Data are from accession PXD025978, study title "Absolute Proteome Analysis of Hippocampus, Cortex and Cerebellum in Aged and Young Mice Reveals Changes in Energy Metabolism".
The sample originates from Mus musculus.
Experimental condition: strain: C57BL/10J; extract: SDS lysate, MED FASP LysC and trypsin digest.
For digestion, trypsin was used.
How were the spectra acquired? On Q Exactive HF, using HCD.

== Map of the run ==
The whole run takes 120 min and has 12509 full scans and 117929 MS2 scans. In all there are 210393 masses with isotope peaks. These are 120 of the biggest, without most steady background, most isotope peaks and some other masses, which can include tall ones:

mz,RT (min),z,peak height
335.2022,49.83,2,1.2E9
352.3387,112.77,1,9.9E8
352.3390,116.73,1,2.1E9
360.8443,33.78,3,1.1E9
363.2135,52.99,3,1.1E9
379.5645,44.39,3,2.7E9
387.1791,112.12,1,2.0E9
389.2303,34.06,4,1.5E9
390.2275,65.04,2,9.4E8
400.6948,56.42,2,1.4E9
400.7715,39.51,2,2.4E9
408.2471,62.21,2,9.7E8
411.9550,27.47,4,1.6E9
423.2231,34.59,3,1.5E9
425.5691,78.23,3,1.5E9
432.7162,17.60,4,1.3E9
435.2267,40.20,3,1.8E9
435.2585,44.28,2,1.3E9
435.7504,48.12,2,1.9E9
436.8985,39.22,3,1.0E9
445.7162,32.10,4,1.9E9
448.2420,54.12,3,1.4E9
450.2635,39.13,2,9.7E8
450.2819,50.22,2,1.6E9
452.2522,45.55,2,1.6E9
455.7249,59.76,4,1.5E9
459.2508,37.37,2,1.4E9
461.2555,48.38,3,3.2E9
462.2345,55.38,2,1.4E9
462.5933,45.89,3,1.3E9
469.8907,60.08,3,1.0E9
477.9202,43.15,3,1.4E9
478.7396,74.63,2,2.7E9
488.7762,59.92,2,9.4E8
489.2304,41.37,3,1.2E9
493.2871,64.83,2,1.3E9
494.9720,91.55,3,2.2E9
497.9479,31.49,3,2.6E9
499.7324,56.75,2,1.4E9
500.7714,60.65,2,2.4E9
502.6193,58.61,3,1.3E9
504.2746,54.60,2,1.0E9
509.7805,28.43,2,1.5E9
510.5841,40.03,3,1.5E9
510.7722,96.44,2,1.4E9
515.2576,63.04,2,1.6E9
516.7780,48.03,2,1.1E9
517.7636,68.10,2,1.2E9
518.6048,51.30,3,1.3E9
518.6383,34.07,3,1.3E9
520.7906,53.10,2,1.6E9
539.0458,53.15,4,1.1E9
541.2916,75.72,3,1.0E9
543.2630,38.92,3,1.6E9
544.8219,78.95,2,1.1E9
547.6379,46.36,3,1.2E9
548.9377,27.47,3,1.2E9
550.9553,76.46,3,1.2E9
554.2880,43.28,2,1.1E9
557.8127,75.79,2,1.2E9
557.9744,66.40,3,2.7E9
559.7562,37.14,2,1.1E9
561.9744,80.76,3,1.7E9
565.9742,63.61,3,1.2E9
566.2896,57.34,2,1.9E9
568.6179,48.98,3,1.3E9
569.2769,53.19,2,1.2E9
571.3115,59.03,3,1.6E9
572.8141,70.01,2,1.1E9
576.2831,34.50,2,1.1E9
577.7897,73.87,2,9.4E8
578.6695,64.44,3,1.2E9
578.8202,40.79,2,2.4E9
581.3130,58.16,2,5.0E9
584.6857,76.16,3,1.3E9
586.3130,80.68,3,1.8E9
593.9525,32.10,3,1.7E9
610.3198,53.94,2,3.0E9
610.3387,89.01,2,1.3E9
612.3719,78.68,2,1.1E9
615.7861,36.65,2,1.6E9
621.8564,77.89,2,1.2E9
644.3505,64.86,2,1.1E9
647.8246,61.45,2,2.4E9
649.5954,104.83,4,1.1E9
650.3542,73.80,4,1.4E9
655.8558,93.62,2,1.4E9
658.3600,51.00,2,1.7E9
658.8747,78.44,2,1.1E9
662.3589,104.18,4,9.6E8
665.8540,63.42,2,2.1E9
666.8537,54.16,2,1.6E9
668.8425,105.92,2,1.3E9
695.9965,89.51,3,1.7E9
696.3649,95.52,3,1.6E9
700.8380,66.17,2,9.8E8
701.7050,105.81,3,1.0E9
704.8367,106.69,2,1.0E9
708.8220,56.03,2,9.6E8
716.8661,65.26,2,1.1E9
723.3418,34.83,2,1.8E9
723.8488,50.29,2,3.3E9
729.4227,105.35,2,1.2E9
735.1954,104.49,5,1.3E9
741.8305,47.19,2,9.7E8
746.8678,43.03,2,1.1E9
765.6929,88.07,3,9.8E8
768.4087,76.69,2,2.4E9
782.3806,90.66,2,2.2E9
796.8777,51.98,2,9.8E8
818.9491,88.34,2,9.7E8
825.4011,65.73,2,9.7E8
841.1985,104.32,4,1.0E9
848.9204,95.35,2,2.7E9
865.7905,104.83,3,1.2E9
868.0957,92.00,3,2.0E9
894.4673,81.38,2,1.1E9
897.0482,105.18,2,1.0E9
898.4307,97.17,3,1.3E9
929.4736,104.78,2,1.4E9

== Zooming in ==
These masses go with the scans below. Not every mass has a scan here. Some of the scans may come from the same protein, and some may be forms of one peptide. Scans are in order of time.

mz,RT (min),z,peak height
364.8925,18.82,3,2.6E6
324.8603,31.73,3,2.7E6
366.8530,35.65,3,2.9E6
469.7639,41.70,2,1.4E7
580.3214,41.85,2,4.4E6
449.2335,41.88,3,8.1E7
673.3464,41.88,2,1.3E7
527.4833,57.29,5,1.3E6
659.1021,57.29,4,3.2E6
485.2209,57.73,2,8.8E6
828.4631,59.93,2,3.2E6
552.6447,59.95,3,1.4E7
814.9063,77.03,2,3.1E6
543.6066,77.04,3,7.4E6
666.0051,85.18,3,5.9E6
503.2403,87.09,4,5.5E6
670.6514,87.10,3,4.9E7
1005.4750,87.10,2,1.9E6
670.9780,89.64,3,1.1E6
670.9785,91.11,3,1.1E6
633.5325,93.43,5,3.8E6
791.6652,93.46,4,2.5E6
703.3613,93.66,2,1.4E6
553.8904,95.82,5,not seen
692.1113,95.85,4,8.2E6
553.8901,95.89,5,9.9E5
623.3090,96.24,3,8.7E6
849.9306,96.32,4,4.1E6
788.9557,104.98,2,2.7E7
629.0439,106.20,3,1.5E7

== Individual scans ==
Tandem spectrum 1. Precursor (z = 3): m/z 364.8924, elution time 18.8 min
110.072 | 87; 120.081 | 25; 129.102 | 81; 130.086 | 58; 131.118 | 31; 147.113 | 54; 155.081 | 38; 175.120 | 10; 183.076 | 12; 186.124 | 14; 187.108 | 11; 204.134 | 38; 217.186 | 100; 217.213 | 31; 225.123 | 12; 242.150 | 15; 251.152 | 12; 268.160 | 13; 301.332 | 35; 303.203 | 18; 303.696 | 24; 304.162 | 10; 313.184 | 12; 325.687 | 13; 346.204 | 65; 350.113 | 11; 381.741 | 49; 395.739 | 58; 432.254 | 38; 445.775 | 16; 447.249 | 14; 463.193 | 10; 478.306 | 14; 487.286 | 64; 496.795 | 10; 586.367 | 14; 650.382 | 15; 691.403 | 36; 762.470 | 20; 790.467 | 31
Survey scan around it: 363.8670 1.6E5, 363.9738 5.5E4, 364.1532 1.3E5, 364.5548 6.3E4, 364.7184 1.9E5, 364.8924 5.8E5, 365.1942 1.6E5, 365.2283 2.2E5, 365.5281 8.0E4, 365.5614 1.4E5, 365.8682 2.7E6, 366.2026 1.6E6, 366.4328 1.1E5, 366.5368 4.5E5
Leading candidate: HLRQVGVVGK
ID confidence: 0.99
Peaks accounted for: {"y1": 147.113, "y2": 204.134, "y3": 303.203, "y9(2+)": 478.306, "b2": 251.152, "b4(2+)": 268.160, "b6": 691.403, "b6(2+)": 346.204, "b7": 790.467, "b7(2+)": 395.739, "y1-18": 129.102, "y1-17": 130.086, "y2-18": 186.124, "y2-17": 187.108, "a7": 762.470, "imm H": 110.072}

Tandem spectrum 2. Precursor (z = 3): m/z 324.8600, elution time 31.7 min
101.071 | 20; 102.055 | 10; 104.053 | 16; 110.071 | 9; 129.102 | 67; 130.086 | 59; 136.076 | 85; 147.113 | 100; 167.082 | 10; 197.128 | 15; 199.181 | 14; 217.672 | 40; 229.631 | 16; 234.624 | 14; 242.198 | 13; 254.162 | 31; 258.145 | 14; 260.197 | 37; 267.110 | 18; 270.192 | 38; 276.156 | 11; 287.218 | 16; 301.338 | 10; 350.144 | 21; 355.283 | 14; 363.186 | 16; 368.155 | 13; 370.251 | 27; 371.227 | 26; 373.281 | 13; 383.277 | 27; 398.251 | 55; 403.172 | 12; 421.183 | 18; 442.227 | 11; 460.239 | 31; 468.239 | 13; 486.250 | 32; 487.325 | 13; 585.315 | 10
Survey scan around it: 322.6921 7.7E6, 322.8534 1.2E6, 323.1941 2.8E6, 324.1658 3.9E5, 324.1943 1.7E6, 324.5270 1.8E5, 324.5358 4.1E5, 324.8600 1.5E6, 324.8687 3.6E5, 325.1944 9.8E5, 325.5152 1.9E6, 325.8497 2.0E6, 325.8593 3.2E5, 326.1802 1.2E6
Leading candidate: PRMTVQIK
ID confidence: 0.99
Peaks accounted for: {"y1": 147.113, "y2": 260.197, "y4": 487.325, "b2": 254.162, "b4": 486.250, "b5": 585.315, "y1-18": 129.102, "y1-17": 130.086, "y3-17": 371.227, "b4-18": 468.239, "b4-18(2+)": 234.624, "imm Q": 101.071, "imm M": 104.053}

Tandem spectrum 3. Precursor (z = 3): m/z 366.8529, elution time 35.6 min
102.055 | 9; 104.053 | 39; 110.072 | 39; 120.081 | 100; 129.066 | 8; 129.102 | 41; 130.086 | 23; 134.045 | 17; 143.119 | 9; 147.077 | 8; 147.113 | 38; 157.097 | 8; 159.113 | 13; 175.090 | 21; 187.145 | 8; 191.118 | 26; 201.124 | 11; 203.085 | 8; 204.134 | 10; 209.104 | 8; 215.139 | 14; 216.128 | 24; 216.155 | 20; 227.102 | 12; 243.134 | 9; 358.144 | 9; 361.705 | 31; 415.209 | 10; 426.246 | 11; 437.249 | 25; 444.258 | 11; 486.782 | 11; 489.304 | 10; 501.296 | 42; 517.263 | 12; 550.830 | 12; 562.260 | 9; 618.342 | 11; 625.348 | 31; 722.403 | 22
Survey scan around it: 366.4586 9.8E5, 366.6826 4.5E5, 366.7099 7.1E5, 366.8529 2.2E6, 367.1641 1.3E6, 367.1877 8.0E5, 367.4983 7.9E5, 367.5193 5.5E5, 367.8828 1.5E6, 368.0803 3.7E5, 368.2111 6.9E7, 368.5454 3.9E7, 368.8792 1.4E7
Leading candidate: VCSSPPIHMK
ID confidence: 0.99
Peaks accounted for: {"y1": 147.113, "y3": 415.209, "y5": 625.348, "y6": 722.403, "y6(2+)": 361.705, "b2": 203.085, "y1-18": 129.102, "y1-17": 130.086, "a2": 175.090, "imm M": 104.053, "imm H": 110.072}

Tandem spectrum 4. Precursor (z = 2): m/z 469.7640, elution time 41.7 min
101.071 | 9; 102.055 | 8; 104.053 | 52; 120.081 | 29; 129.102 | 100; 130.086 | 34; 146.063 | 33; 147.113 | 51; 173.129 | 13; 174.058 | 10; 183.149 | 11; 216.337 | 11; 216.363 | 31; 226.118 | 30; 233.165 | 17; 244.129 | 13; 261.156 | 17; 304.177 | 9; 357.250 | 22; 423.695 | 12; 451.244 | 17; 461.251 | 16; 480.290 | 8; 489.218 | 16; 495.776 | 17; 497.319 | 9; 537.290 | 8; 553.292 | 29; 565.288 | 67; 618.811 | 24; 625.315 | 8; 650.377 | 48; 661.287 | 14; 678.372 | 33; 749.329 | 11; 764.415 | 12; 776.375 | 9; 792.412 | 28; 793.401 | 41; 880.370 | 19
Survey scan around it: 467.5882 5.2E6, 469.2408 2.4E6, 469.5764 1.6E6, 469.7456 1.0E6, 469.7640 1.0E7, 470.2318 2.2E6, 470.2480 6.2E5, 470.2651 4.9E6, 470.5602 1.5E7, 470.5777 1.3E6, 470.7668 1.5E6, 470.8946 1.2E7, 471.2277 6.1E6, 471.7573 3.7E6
Leading candidate: RFFNLNK
ID confidence: 0.95
Peaks accounted for: {"y1": 147.113, "y2": 261.156, "b2": 304.177, "b3": 451.244, "b4": 565.288, "b5": 678.372, "b6": 792.412, "y1-18": 129.102, "y1-17": 130.086, "y2-17": 244.129, "a4": 537.290, "a5": 650.377, "a6": 764.415, "precursor-17(2+)": 461.251, "imm F": 120.081}

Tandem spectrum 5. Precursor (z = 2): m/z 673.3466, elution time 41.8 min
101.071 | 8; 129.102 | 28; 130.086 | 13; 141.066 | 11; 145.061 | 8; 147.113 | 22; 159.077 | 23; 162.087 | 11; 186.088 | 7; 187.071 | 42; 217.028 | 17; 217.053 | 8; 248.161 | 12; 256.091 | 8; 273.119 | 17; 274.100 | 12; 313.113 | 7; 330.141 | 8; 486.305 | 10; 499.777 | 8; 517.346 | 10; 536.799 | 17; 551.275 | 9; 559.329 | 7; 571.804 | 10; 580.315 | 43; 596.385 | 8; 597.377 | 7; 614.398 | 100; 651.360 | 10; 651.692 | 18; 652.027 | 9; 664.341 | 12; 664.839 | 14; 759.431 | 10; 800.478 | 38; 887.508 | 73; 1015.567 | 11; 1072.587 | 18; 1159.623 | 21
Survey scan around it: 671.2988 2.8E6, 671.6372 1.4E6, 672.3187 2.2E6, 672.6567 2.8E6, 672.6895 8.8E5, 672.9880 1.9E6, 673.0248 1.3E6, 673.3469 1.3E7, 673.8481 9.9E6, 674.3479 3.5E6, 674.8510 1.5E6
Leading candidate: GESGQSWPRLTK
ID confidence: 0.99
Peaks accounted for: {"y1": 147.113, "y2": 248.161, "y4": 517.346, "y5": 614.398, "y6": 800.478, "y7": 887.508, "y8": 1015.567, "y9": 1072.587, "y9(2+)": 536.799, "y10": 1159.623, "y10(2+)": 580.315, "b2": 187.071, "b3": 274.100, "y1-18": 129.102, "y1-17": 130.086, "y5-18": 596.385, "y5-17": 597.377, "y8-17(2+)": 499.777, "y10-17(2+)": 571.804, "b3-18": 256.091, "b4-18": 313.113, "a2": 159.077, "precursor-18(2+)": 664.341, "precursor-17(2+)": 664.839, "internal-SG": 145.061, "internal-GQ": 186.088, "internal-SGQ": 273.119, "imm Q": 101.071}

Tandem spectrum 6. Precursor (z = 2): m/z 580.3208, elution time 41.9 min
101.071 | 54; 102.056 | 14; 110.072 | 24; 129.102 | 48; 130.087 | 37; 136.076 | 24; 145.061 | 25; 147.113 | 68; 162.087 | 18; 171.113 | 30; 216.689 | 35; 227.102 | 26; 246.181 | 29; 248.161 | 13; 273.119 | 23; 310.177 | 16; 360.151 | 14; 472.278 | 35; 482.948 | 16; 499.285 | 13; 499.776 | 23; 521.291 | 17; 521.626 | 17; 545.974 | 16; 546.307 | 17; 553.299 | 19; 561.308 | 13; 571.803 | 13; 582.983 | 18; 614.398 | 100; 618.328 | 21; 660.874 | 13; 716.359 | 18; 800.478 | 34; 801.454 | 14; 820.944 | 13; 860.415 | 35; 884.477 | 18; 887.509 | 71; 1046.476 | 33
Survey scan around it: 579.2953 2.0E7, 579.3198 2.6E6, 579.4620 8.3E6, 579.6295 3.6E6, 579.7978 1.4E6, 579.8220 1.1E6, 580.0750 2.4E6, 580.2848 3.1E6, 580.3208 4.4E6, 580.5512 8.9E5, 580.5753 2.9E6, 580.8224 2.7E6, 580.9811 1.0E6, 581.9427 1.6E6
Against scan 5, this peptide measures about 186.05 Da lighter. The two peak together, so the shorter may have broken off the longer in the ion source. Shared peaks include scan 5's y1, y2, y5, y6 and y7.
Leading candidate: SGQSWPRLTK
ID confidence: 0.90
Peaks accounted for: {"y1": 147.113, "y2": 248.161, "y5": 614.398, "y6": 800.478, "y7": 887.509, "b2": 145.061, "b3": 273.119, "b4": 360.151, "y1-18": 129.102, "y1-17": 130.087, "y8-18(2+)": 499.285, "y8-17(2+)": 499.776, "precursor-17(2+)": 571.803, "imm Q": 101.071}

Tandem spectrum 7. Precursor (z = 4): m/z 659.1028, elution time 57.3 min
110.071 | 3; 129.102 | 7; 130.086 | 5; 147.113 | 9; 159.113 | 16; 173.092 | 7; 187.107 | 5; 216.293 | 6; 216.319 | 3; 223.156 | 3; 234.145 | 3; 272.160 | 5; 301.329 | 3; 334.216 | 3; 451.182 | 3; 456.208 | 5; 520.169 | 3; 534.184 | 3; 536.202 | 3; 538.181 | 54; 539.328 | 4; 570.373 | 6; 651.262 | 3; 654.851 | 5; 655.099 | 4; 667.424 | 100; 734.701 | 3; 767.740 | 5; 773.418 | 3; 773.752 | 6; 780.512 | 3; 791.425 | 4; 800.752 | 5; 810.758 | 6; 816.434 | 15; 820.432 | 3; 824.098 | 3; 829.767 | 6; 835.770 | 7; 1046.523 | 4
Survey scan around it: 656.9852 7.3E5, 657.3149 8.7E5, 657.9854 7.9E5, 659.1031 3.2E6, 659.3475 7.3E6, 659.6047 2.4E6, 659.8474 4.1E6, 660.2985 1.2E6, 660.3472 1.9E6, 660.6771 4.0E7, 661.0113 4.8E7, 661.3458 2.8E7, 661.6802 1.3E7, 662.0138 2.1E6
Leading candidate: SVEYLRNNFRPQQALNDRVVSK
ID confidence: 0.90
Peaks accounted for: {"y1": 147.113, "y2": 234.145, "y19(3+)": 773.418, "y20(3+)": 816.434, "b2": 187.107, "b18(3+)": 734.701, "b19(3+)": 767.740, "b20(3+)": 800.752, "b21(3+)": 829.767, "y1-18": 129.102, "y1-17": 130.086, "y5-18": 570.373, "a2": 159.113, "precursor-17(4+)": 654.851, "precursor-17(4+)+i": 655.099, "y19(3+)+i": 773.752}

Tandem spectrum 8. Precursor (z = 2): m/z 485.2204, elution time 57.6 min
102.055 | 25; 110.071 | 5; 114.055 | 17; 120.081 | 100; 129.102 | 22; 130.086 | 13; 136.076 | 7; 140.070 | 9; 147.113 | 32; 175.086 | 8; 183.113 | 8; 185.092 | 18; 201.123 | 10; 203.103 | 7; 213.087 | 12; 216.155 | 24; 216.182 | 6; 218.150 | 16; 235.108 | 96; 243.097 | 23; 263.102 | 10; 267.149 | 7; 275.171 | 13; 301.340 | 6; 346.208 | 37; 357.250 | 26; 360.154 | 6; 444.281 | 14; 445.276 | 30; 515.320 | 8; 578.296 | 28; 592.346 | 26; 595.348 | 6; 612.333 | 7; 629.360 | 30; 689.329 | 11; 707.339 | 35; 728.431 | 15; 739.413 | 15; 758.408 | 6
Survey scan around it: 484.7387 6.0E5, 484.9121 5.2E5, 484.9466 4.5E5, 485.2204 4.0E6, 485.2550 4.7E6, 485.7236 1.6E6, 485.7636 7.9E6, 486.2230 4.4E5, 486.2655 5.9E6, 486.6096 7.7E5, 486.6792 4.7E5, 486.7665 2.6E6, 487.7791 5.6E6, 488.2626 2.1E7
Leading candidate: DFESCLGAK
ID confidence: 0.99
Peaks accounted for: {"y1": 147.113, "y2": 218.150, "y3": 275.171, "y6": 578.296, "y7": 707.339, "b2": 263.102, "y1-18": 129.102, "y1-17": 130.086, "y2-17": 201.123, "y7-18": 689.329, "a2": 235.108, "imm E": 102.055, "imm F": 120.081}

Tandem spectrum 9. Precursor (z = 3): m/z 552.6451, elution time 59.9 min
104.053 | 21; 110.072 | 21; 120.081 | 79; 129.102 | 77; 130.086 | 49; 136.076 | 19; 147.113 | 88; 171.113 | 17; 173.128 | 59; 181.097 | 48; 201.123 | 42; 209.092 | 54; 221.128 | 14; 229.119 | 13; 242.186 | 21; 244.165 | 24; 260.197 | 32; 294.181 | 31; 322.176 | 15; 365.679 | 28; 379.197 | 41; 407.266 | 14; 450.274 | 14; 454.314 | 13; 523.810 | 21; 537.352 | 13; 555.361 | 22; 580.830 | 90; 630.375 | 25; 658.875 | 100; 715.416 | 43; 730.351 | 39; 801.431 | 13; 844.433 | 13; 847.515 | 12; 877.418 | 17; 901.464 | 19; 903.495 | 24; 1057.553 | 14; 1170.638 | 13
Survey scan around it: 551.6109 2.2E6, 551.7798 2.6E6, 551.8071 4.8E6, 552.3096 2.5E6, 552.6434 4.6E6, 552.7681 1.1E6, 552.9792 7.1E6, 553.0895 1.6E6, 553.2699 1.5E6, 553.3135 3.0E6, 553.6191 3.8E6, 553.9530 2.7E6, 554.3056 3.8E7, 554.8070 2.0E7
Leading candidate: EPLGVNAQGRQVFLK
ID confidence: 0.99
Peaks accounted for: {"y1": 147.113, "y2": 260.197, "y3": 407.266, "y7": 847.515, "y9(2+)": 523.810, "y10(2+)": 580.830, "y12(2+)": 658.875, "y13(2+)": 715.416, "y1-18": 129.102, "y1-17": 130.086, "y2-18": 242.186, "b2-18": 209.092, "b3-18": 322.176, "b4-18": 379.197, "internal-LG": 171.113, "imm F": 120.081}

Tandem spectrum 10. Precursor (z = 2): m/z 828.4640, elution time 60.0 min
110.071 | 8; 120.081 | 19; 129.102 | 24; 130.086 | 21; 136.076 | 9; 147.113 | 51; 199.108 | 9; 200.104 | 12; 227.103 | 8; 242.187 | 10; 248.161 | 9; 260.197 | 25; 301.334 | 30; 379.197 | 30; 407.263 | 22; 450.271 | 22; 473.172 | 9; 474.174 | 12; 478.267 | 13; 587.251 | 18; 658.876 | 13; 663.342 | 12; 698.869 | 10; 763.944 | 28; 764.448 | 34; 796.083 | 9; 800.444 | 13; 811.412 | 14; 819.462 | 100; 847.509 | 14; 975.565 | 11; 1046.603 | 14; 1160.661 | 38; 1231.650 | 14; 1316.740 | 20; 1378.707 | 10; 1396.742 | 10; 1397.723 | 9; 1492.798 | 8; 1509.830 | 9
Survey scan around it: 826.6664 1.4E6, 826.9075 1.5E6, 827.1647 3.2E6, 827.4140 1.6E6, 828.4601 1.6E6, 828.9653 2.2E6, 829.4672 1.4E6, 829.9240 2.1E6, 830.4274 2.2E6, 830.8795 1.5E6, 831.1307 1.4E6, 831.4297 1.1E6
The same neutral mass as scan 9, at another charge and at about the same time. Shared peaks include scan 9's y1, y2, y3, y7 and y12(2+).
Leading candidate: EPLGVNAQGRQVFLK
ID confidence: 0.99
Peaks accounted for: {"y1": 147.113, "y2": 260.197, "y3": 407.263, "y7": 847.509, "y8": 975.565, "y9": 1046.603, "y10": 1160.661, "y12": 1316.740, "y12(2+)": 658.876, "y14(2+)": 763.944, "b2": 227.103, "b13": 1396.742, "b13(2+)": 698.869, "b14": 1509.830, "y1-18": 129.102, "y1-17": 130.086, "y2-18": 242.187, "b4-18": 379.197, "b5-18": 478.267, "b7-18": 663.342, "b12-18": 1231.650, "b13-18": 1378.707, "b14-17": 1492.798, "a2": 199.108, "precursor-18(2+)": 819.462, "internal-AQ": 200.104, "imm F": 120.081, "y14(2+)+i": 764.448}

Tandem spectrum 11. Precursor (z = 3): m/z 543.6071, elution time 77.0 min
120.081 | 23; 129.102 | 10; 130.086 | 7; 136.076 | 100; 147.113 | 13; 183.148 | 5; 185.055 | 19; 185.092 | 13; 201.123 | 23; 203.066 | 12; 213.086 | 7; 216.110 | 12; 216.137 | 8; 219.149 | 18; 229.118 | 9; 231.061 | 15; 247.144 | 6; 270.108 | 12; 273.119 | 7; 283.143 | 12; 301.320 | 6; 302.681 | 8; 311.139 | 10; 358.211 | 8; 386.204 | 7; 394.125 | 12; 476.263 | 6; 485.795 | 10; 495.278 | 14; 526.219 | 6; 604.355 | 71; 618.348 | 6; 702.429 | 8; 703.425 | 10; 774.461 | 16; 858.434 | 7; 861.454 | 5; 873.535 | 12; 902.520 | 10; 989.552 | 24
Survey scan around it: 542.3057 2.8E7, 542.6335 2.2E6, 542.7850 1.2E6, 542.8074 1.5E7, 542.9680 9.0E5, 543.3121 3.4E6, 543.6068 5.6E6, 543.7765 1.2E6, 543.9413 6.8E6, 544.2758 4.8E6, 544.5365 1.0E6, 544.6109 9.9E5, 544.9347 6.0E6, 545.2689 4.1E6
Leading candidate: DDYFVSGAGLPGRFK
ID confidence: 0.99
Peaks accounted for: {"y1": 147.113, "y5": 604.355, "y5(2+)": 302.681, "y7": 774.461, "y9": 902.520, "y10": 989.552, "y10(2+)": 495.278, "y12(2+)": 618.348, "b2": 231.061, "b3": 394.125, "y1-18": 129.102, "y1-17": 130.086, "a2": 203.066, "internal-FV-28": 219.149, "internal-FV": 247.144, "internal-SGAG": 273.119, "internal-YF-28": 283.143, "internal-YF": 311.139, "imm F": 120.081, "imm Y": 136.076}

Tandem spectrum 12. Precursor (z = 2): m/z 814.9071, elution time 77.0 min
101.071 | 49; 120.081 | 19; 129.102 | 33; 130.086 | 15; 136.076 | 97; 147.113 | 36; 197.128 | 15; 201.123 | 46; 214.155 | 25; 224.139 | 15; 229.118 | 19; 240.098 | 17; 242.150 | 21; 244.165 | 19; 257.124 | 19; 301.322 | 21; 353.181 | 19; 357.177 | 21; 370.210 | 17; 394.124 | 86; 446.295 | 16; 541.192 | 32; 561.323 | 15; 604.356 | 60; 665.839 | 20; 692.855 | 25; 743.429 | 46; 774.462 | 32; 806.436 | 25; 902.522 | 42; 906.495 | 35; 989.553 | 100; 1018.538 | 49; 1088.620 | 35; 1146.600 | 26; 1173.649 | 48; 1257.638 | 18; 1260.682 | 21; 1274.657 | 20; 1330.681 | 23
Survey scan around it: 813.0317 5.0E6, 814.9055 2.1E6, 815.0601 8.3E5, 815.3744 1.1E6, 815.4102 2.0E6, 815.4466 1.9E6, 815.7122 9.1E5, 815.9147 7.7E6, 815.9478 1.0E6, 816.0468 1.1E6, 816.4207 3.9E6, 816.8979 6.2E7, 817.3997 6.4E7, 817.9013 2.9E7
Same neutral mass as scan 11, at another charge and at about the same time. Shared peaks include scan 11's b3, y1, y5, y7, y9 and y10.
Leading candidate: DDYFVSGAGLPGRFK
ID confidence: 0.99
Peaks accounted for: {"y1": 147.113, "y5": 604.356, "y7": 774.462, "y9": 902.522, "y10": 989.553, "y11": 1088.620, "b3": 394.124, "b4": 541.192, "y1-18": 129.102, "y1-17": 130.086, "internal-AGL": 242.150, "imm F": 120.081, "imm Y": 136.076}

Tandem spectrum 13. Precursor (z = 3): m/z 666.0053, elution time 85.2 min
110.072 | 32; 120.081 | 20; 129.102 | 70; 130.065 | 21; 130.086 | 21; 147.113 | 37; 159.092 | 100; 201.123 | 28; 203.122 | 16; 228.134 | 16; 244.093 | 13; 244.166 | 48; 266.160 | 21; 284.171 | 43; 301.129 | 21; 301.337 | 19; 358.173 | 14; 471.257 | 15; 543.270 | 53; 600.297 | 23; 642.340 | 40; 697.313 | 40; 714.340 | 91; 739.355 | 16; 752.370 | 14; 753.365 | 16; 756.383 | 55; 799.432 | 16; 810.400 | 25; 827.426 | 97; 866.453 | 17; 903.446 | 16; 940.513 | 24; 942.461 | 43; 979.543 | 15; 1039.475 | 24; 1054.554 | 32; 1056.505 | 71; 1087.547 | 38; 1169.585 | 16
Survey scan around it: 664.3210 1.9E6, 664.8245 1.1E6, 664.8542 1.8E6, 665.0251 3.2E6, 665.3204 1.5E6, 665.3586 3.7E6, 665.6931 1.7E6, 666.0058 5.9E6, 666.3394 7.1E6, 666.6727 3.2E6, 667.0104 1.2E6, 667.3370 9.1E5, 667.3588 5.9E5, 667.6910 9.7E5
Leading candidate: KNDIENILNWNVMQHK
ID confidence: 0.99
Peaks accounted for: {"y1": 147.113, "y2": 284.171, "y4": 543.270, "y5": 642.340, "y6": 756.383, "y7": 942.461, "y8": 1056.505, "y9": 1169.585, "b3": 358.173, "b4": 471.257, "b5": 600.297, "b6": 714.340, "b7": 827.426, "b8": 940.513, "b9": 1054.554, "y1-18": 129.102, "y1-17": 130.086, "y2-18": 266.160, "y6-17": 739.355, "y8-17": 1039.475, "b6-17": 697.313, "b7-17": 810.400, "a7": 799.432, "internal-NI": 228.134, "internal-EN": 244.093, "internal-NW": 301.129, "imm H": 110.072, "imm W": 159.092}

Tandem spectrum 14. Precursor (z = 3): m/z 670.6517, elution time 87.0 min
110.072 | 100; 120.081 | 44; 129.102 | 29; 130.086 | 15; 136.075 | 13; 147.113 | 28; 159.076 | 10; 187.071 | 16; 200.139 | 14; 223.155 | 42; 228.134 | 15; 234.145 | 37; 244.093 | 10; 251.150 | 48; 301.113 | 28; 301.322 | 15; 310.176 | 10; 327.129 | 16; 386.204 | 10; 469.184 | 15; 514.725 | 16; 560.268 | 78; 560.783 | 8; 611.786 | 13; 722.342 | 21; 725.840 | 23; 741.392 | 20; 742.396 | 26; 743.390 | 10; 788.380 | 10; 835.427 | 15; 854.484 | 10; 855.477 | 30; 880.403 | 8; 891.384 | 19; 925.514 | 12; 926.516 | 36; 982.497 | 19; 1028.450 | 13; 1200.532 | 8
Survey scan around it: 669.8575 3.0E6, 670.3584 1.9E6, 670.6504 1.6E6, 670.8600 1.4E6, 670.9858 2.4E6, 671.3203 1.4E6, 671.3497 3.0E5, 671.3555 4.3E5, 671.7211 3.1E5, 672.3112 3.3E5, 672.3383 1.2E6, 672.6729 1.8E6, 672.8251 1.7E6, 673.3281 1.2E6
Leading candidate: HLNEIDLFHCIDPNDSK
ID confidence: 0.99
Peaks accounted for: {"y1": 147.113, "y2": 234.145, "y5": 560.268, "y7": 788.380, "y8": 891.384, "y9": 1028.450, "y9(2+)": 514.725, "y15(2+)": 880.403, "b2": 251.150, "b6": 722.342, "b7": 835.427, "b8": 982.497, "b10(2+)": 611.786, "b12(2+)": 725.840, "y1-18": 129.102, "y1-17": 130.086, "a2": 223.155, "internal-LN-28": 200.139, "internal-LN": 228.134, "internal-NE": 244.093, "internal-DPN": 327.129, "internal-HCID": 469.184, "imm H": 110.072, "imm F": 120.081}

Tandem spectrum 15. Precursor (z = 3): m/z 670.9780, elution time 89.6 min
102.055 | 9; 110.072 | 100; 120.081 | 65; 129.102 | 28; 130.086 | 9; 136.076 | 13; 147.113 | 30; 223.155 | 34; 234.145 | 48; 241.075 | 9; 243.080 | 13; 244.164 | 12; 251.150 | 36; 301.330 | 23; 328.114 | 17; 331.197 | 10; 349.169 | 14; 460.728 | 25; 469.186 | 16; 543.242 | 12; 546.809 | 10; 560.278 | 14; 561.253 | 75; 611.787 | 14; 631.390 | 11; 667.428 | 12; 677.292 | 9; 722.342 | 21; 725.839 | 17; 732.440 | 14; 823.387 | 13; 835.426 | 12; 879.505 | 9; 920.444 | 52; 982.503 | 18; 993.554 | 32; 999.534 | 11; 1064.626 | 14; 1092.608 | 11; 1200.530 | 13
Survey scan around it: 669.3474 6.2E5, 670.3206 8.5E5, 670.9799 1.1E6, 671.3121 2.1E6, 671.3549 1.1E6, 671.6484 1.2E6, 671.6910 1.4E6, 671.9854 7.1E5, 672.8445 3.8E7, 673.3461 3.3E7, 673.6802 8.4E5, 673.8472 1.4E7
Relative to scan 14, this peptide measures about 0.98 Da heavier. The peaks in common include scan 14's b2, b6, b7, b8, b10(2+), b12(2+), y1 and y2. Shifted by that mass: scan 14's y5 to 561.253.
Leading candidate: HLNEIDLFHCIDPN[+0.9840]DSK
ID confidence: 0.98
Peaks accounted for: {"y1": 147.113, "y2": 234.145, "y3": 349.169, "y5": 561.253, "b2": 251.150, "b6": 722.342, "b7": 835.426, "b8": 982.503, "b9(2+)": 560.278, "b10(2+)": 611.787, "b12(2+)": 725.839, "y1-18": 129.102, "y1-17": 130.086, "y5-18": 543.242, "a2": 223.155, "internal-HC": 241.075, "internal-DPN[+0.9840]": 328.114, "internal-HCID": 469.186, "imm E": 102.055, "imm H": 110.072, "imm F": 120.081}

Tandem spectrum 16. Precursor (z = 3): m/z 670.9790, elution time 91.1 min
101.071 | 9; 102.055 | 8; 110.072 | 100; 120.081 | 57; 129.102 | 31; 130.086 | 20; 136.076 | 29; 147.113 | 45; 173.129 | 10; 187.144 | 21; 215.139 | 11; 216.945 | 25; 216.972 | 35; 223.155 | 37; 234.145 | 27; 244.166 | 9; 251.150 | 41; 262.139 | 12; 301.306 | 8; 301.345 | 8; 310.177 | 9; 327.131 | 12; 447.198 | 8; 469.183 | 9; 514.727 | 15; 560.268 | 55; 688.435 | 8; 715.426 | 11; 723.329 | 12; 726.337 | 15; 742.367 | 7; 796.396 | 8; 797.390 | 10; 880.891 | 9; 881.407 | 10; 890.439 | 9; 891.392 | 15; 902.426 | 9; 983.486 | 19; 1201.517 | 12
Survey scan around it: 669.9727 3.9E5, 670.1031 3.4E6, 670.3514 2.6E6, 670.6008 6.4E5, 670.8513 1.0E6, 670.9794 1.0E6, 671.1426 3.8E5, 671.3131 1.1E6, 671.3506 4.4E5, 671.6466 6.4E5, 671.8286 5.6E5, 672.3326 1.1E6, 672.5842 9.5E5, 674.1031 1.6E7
The same precursor as scan 15. A modification may sit on another residue here, which would move the fragments between the two sites. Shared peaks include scan 15's b2, y1 and y2.
Leading candidate: HLN[+0.9840]EIDLFHCIDPNDSK
ID confidence: 0.85
Peaks accounted for: {"y1": 147.113, "y2": 234.145, "y5": 560.268, "y8": 891.392, "y9(2+)": 514.727, "y15(2+)": 880.891, "b2": 251.150, "b6": 723.329, "b8": 983.486, "b12(2+)": 726.337, "y1-18": 129.102, "y1-17": 130.086, "a2": 223.155, "internal-DPN": 327.131, "internal-HCID": 469.183, "imm E": 102.055, "imm H": 110.072, "imm F": 120.081}

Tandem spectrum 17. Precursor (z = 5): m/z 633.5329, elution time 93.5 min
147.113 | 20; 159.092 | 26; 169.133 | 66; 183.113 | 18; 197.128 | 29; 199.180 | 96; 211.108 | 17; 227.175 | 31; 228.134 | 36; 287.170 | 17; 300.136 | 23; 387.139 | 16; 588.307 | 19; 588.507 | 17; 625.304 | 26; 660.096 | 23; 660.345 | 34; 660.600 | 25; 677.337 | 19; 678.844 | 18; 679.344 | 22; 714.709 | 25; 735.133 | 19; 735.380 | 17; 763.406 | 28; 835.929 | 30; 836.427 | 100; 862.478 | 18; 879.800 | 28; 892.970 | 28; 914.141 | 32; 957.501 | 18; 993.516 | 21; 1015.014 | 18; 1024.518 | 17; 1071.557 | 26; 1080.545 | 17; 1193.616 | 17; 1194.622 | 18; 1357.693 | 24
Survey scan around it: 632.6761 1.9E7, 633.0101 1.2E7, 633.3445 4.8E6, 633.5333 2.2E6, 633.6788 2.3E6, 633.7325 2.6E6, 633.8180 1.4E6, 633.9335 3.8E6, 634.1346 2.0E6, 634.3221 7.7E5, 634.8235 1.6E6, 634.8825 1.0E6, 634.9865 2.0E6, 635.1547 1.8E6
Leading candidate: INPVCPADLVIDHSIQVDFNRRADSLQK
ID confidence: 0.90
Peaks accounted for: {"y1": 147.113, "y16(2+)": 957.501, "y17(2+)": 1015.014, "y18(2+)": 1071.557, "y18(3+)": 714.709, "y23(3+)": 879.800, "y24(3+)": 914.141, "b2": 228.134, "b2-17": 211.108, "internal-PVC": 300.136}

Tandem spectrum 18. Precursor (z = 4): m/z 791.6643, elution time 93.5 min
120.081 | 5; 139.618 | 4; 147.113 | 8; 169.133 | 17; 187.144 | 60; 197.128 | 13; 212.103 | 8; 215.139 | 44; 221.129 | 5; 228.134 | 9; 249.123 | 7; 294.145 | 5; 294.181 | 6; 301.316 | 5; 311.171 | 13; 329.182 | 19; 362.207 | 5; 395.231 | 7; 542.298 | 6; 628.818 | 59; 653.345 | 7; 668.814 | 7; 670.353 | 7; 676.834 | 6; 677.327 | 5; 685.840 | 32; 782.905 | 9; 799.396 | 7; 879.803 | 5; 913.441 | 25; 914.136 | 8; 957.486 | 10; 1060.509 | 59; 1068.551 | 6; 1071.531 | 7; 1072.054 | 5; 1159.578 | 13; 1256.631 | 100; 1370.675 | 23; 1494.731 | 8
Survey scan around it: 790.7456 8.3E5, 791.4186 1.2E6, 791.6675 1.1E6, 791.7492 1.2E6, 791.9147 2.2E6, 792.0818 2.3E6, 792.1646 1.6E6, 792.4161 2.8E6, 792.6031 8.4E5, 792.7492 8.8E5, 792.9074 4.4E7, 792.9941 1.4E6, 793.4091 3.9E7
Same neutral mass as scan 17, at another charge and at about the same time. The peaks in common include that scan's b2, y1, y16(2+), y23(3+) and y24(3+).
Leading candidate: INPVCPADLVIDHSIQVDFNRRADSLQK
ID confidence: 0.60
Peaks accounted for: {"y1": 147.113, "y16(2+)": 957.486, "y23(3+)": 879.803, "y24(2+)": 1370.675, "y24(3+)": 914.136, "b2": 228.134, "b13-17(2+)": 685.840, "imm F": 120.081}

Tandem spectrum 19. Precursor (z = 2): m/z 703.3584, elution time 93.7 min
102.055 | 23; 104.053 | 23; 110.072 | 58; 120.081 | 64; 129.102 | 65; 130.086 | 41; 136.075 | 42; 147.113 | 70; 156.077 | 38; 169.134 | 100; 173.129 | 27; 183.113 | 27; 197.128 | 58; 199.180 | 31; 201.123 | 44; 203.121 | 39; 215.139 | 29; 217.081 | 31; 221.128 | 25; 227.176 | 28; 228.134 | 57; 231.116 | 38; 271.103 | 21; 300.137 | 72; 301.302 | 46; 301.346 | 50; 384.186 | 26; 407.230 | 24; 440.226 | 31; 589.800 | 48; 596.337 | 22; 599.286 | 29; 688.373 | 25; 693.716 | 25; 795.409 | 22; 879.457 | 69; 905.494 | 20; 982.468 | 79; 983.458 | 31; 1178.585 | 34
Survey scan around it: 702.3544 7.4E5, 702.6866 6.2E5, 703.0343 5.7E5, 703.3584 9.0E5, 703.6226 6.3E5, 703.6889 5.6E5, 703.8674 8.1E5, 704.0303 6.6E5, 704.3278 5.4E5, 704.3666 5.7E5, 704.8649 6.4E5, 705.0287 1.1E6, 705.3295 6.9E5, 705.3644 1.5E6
Leading candidate: INPVCPADLVIDH
ID confidence: 0.99
Peaks accounted for: {"y1": 156.077, "y2": 271.103, "y3": 384.186, "y5": 596.337, "y8": 879.457, "y8(2+)": 440.226, "y9": 982.468, "y11": 1178.585, "y11(2+)": 589.800, "b2": 228.134, "b4-17": 407.230, "internal-PVC": 300.137, "imm H": 110.072}

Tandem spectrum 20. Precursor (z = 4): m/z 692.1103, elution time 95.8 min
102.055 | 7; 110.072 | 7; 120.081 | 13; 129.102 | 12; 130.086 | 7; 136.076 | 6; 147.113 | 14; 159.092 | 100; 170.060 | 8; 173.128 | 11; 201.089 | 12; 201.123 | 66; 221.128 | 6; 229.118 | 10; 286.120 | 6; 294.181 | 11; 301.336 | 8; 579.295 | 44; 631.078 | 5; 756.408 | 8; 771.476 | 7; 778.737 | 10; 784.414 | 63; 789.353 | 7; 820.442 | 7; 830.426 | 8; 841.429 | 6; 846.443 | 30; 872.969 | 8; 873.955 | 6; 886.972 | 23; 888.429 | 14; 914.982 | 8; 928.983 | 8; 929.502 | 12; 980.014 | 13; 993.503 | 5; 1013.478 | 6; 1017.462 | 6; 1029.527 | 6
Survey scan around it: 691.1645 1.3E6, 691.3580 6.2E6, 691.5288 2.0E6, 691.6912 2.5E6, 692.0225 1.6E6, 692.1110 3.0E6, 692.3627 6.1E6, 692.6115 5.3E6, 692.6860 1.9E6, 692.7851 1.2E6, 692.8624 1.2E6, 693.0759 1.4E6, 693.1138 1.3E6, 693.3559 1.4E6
Leading candidate: DIWPTRDEIQAVERQHVIPGMFK
ID confidence: 0.90
Peaks accounted for: {"y1": 147.113, "y2": 294.181, "y5": 579.295, "y13(2+)": 756.408, "y14(2+)": 820.442, "y20(3+)": 784.414, "y21(3+)": 846.443, "b2": 229.118, "y1-18": 129.102, "y1-17": 130.086, "a2": 201.123, "internal-PGM": 286.120, "imm E": 102.055, "imm H": 110.072, "imm F": 120.081, "imm W": 159.092}

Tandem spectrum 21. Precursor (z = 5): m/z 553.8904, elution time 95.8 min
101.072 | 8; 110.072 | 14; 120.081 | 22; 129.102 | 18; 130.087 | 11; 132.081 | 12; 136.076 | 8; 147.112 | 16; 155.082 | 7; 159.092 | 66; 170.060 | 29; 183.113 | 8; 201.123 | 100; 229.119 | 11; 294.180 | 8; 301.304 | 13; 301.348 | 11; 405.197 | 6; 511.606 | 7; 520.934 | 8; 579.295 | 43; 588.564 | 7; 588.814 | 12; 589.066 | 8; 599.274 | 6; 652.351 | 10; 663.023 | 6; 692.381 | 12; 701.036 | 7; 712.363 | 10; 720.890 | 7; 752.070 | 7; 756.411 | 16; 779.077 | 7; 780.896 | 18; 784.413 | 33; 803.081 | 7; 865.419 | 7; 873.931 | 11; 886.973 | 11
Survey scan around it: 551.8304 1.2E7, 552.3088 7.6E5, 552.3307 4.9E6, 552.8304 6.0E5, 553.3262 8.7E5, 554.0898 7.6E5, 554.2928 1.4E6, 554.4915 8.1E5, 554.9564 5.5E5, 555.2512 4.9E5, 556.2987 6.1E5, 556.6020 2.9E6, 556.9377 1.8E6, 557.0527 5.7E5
The same neutral mass as scan 20, at another charge and at about the same time. Recurring here: that scan's b2, y1, y2, y5, y13(2+) and y20(3+).
Leading candidate: DIWPTRDEIQAVERQHVIPGMFK
ID confidence: 0.90
Peaks accounted for: {"y1": 147.112, "y2": 294.180, "y5": 579.295, "y6": 692.381, "y12(2+)": 720.890, "y13(2+)": 756.411, "y19(3+)": 752.070, "y20(3+)": 784.413, "b2": 229.119, "y1-18": 129.102, "y1-17": 130.087, "a2": 201.123, "internal-PG": 155.082, "internal-PTRDE": 599.274, "internal-PTRDEI": 712.363, "imm Q": 101.072, "imm H": 110.072, "imm F": 120.081, "imm W": 159.092}

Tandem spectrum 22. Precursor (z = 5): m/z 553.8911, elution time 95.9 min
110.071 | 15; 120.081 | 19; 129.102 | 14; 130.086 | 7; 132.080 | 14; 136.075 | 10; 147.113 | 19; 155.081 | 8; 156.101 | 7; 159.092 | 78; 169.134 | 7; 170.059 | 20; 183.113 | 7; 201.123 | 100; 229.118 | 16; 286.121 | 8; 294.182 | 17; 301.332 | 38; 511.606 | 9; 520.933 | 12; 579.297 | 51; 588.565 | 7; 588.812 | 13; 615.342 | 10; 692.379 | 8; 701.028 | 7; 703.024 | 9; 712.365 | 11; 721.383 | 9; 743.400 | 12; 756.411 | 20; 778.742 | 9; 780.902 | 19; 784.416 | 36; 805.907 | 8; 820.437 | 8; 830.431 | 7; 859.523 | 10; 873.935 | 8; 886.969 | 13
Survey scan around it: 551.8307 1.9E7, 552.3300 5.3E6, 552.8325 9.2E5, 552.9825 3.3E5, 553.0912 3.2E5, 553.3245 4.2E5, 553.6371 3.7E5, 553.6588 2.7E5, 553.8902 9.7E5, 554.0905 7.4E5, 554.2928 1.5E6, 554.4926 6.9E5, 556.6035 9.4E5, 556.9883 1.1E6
Same precursor as scan 21 and at about the same time. The peaks in common include that scan's b2, y1, y2, y5, y6, y13(2+) and y20(3+).
Leading candidate: DIWPTRDEIQAVERQHVIPGMFK
ID confidence: 0.90
Peaks accounted for: {"y1": 147.113, "y2": 294.182, "y5": 579.297, "y6": 692.379, "y13(2+)": 756.411, "y14(2+)": 820.437, "y20(3+)": 784.416, "b2": 229.118, "y1-18": 129.102, "y1-17": 130.086, "a2": 201.123, "internal-PG": 155.081, "internal-PGM": 286.121, "internal-PTRDEI": 712.365, "imm H": 110.071, "imm F": 120.081, "imm W": 159.092}

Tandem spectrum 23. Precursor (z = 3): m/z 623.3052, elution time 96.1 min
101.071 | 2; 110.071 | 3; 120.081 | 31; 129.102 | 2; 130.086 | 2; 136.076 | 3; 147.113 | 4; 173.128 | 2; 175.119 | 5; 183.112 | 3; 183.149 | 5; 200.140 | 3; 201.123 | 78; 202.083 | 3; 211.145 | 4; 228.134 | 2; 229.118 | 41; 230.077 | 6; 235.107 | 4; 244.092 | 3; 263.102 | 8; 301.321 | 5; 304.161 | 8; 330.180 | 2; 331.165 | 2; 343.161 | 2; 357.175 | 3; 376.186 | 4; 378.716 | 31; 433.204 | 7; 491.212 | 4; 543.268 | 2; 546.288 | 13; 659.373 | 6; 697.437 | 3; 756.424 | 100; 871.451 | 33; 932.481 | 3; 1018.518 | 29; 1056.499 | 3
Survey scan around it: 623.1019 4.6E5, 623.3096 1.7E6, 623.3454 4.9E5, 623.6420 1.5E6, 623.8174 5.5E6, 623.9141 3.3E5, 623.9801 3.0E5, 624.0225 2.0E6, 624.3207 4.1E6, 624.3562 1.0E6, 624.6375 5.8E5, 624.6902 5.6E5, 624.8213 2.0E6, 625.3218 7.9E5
Against scan 13, the neutral mass is about 128.10 Da lighter. The peaks in common include that scan's y1, y4 and y8. Shifted by that mass: scan 13's b3 to 230.077 (b2 here), b4 to 343.161 (b3 here).
Leading candidate: NDIENILNWNVMQHK
ID confidence: 0.90
Peaks accounted for: {"y1": 147.113, "y4": 543.268, "y8": 1056.499, "b2": 230.077, "b3": 343.161, "y1-18": 129.102, "y1-17": 130.086, "a2": 202.083, "imm Q": 101.071, "imm H": 110.071}
Probable co-eluting peptide: DLFDPIIEER, charge 2, m/z 623.82; its peaks: y1 175.119, b2 229.118, y2 304.161, b3 376.186, y3 433.204, b4 491.212, y4 546.288, y5 659.373, y6 756.424, y7 871.451, y8 1018.518

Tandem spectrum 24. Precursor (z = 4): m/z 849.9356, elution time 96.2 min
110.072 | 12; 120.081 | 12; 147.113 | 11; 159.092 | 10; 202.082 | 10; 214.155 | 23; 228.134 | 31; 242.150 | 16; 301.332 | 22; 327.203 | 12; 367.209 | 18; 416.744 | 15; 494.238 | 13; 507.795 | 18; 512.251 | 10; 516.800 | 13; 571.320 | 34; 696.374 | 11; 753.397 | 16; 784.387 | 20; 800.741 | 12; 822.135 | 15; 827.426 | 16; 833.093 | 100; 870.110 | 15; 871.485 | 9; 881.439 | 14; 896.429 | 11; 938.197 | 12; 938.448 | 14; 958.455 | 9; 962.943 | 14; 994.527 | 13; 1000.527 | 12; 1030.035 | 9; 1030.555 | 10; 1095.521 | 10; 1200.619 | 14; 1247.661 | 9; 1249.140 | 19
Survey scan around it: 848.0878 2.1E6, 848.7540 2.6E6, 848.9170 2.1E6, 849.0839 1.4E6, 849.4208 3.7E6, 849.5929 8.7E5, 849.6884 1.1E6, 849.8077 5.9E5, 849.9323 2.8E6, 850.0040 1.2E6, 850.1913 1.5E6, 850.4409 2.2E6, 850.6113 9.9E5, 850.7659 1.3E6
Leading candidate: no confident match

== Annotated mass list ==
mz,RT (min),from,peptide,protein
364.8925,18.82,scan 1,HLRQVGVVGK,Aco1
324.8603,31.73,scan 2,PRMTVQIK,Aco1
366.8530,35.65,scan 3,VCSSPPIHMK,Ptprg
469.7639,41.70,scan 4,RFFNLNK,Aco1
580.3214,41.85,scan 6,SGQSWPRLTK,Ptges3
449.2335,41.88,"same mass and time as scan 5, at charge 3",GESGQSWPRLTK,Ptges3
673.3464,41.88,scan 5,GESGQSWPRLTK,Ptges3
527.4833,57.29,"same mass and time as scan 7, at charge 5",SVEYLRNNFRPQQALNDRVVSK,Ptprg
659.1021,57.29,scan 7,SVEYLRNNFRPQQALNDRVVSK,Ptprg
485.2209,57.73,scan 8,DFESCLGAK,Aco1
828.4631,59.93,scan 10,EPLGVNAQGRQVFLK,Aco1
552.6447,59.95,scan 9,EPLGVNAQGRQVFLK,Aco1
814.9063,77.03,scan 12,DDYFVSGAGLPGRFK,Ptprg
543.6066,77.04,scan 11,DDYFVSGAGLPGRFK,Ptprg
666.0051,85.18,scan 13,KNDIENILNWNVMQHK,Aco1
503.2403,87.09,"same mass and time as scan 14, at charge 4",HLNEIDLFHCIDPNDSK,Ptges3
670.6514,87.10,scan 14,HLNEIDLFHCIDPNDSK,Ptges3
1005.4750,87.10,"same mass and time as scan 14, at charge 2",HLNEIDLFHCIDPNDSK,Ptges3
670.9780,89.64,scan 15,HLNEIDLFHCIDPN[+0.9840]DSK,Ptges3
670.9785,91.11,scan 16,HLN[+0.9840]EIDLFHCIDPNDSK,Ptges3
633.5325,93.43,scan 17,INPVCPADLVIDHSIQVDFNRRADSLQK,Aco1
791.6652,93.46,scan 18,INPVCPADLVIDHSIQVDFNRRADSLQK (uncertain),"Aco1, if the peptide is right"
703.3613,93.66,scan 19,INPVCPADLVIDH,Aco1
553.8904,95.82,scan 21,DIWPTRDEIQAVERQHVIPGMFK,Aco1
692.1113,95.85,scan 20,DIWPTRDEIQAVERQHVIPGMFK,Aco1
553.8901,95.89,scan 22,DIWPTRDEIQAVERQHVIPGMFK,Aco1
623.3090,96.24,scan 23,NDIENILNWNVMQHK,Aco1
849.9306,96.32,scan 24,no label,-
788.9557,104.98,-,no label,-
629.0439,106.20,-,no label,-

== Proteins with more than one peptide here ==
- Scans 1, 2, 4, 8, 9, 10, 13, 17, 19, 20, 21, 22 and 23: 10 peptides of Cytoplasmic aconitate hydratase (Aco1, P28271). These scans cover residues 20-26, 57-72, 114-141, 267-276, 388-396, 573-610 and 845-852 of its 889 residues. Scan 18 may belong here too.
- Scans 3, 7, 11 and 12: 3 peptides of Receptor-type tyrosine-protein phosphatase gamma (Ptprg, Q05909). These scans cover residues 130-144, 298-319 and 345-354 of its 1442 residues.
- Scans 5, 6, 14, 15 and 16: 3 peptides of Prostaglandin E synthase 3 (Ptges3, Q9R0Q7). These scans cover residues 49-65 and 80-91 of its 160 residues.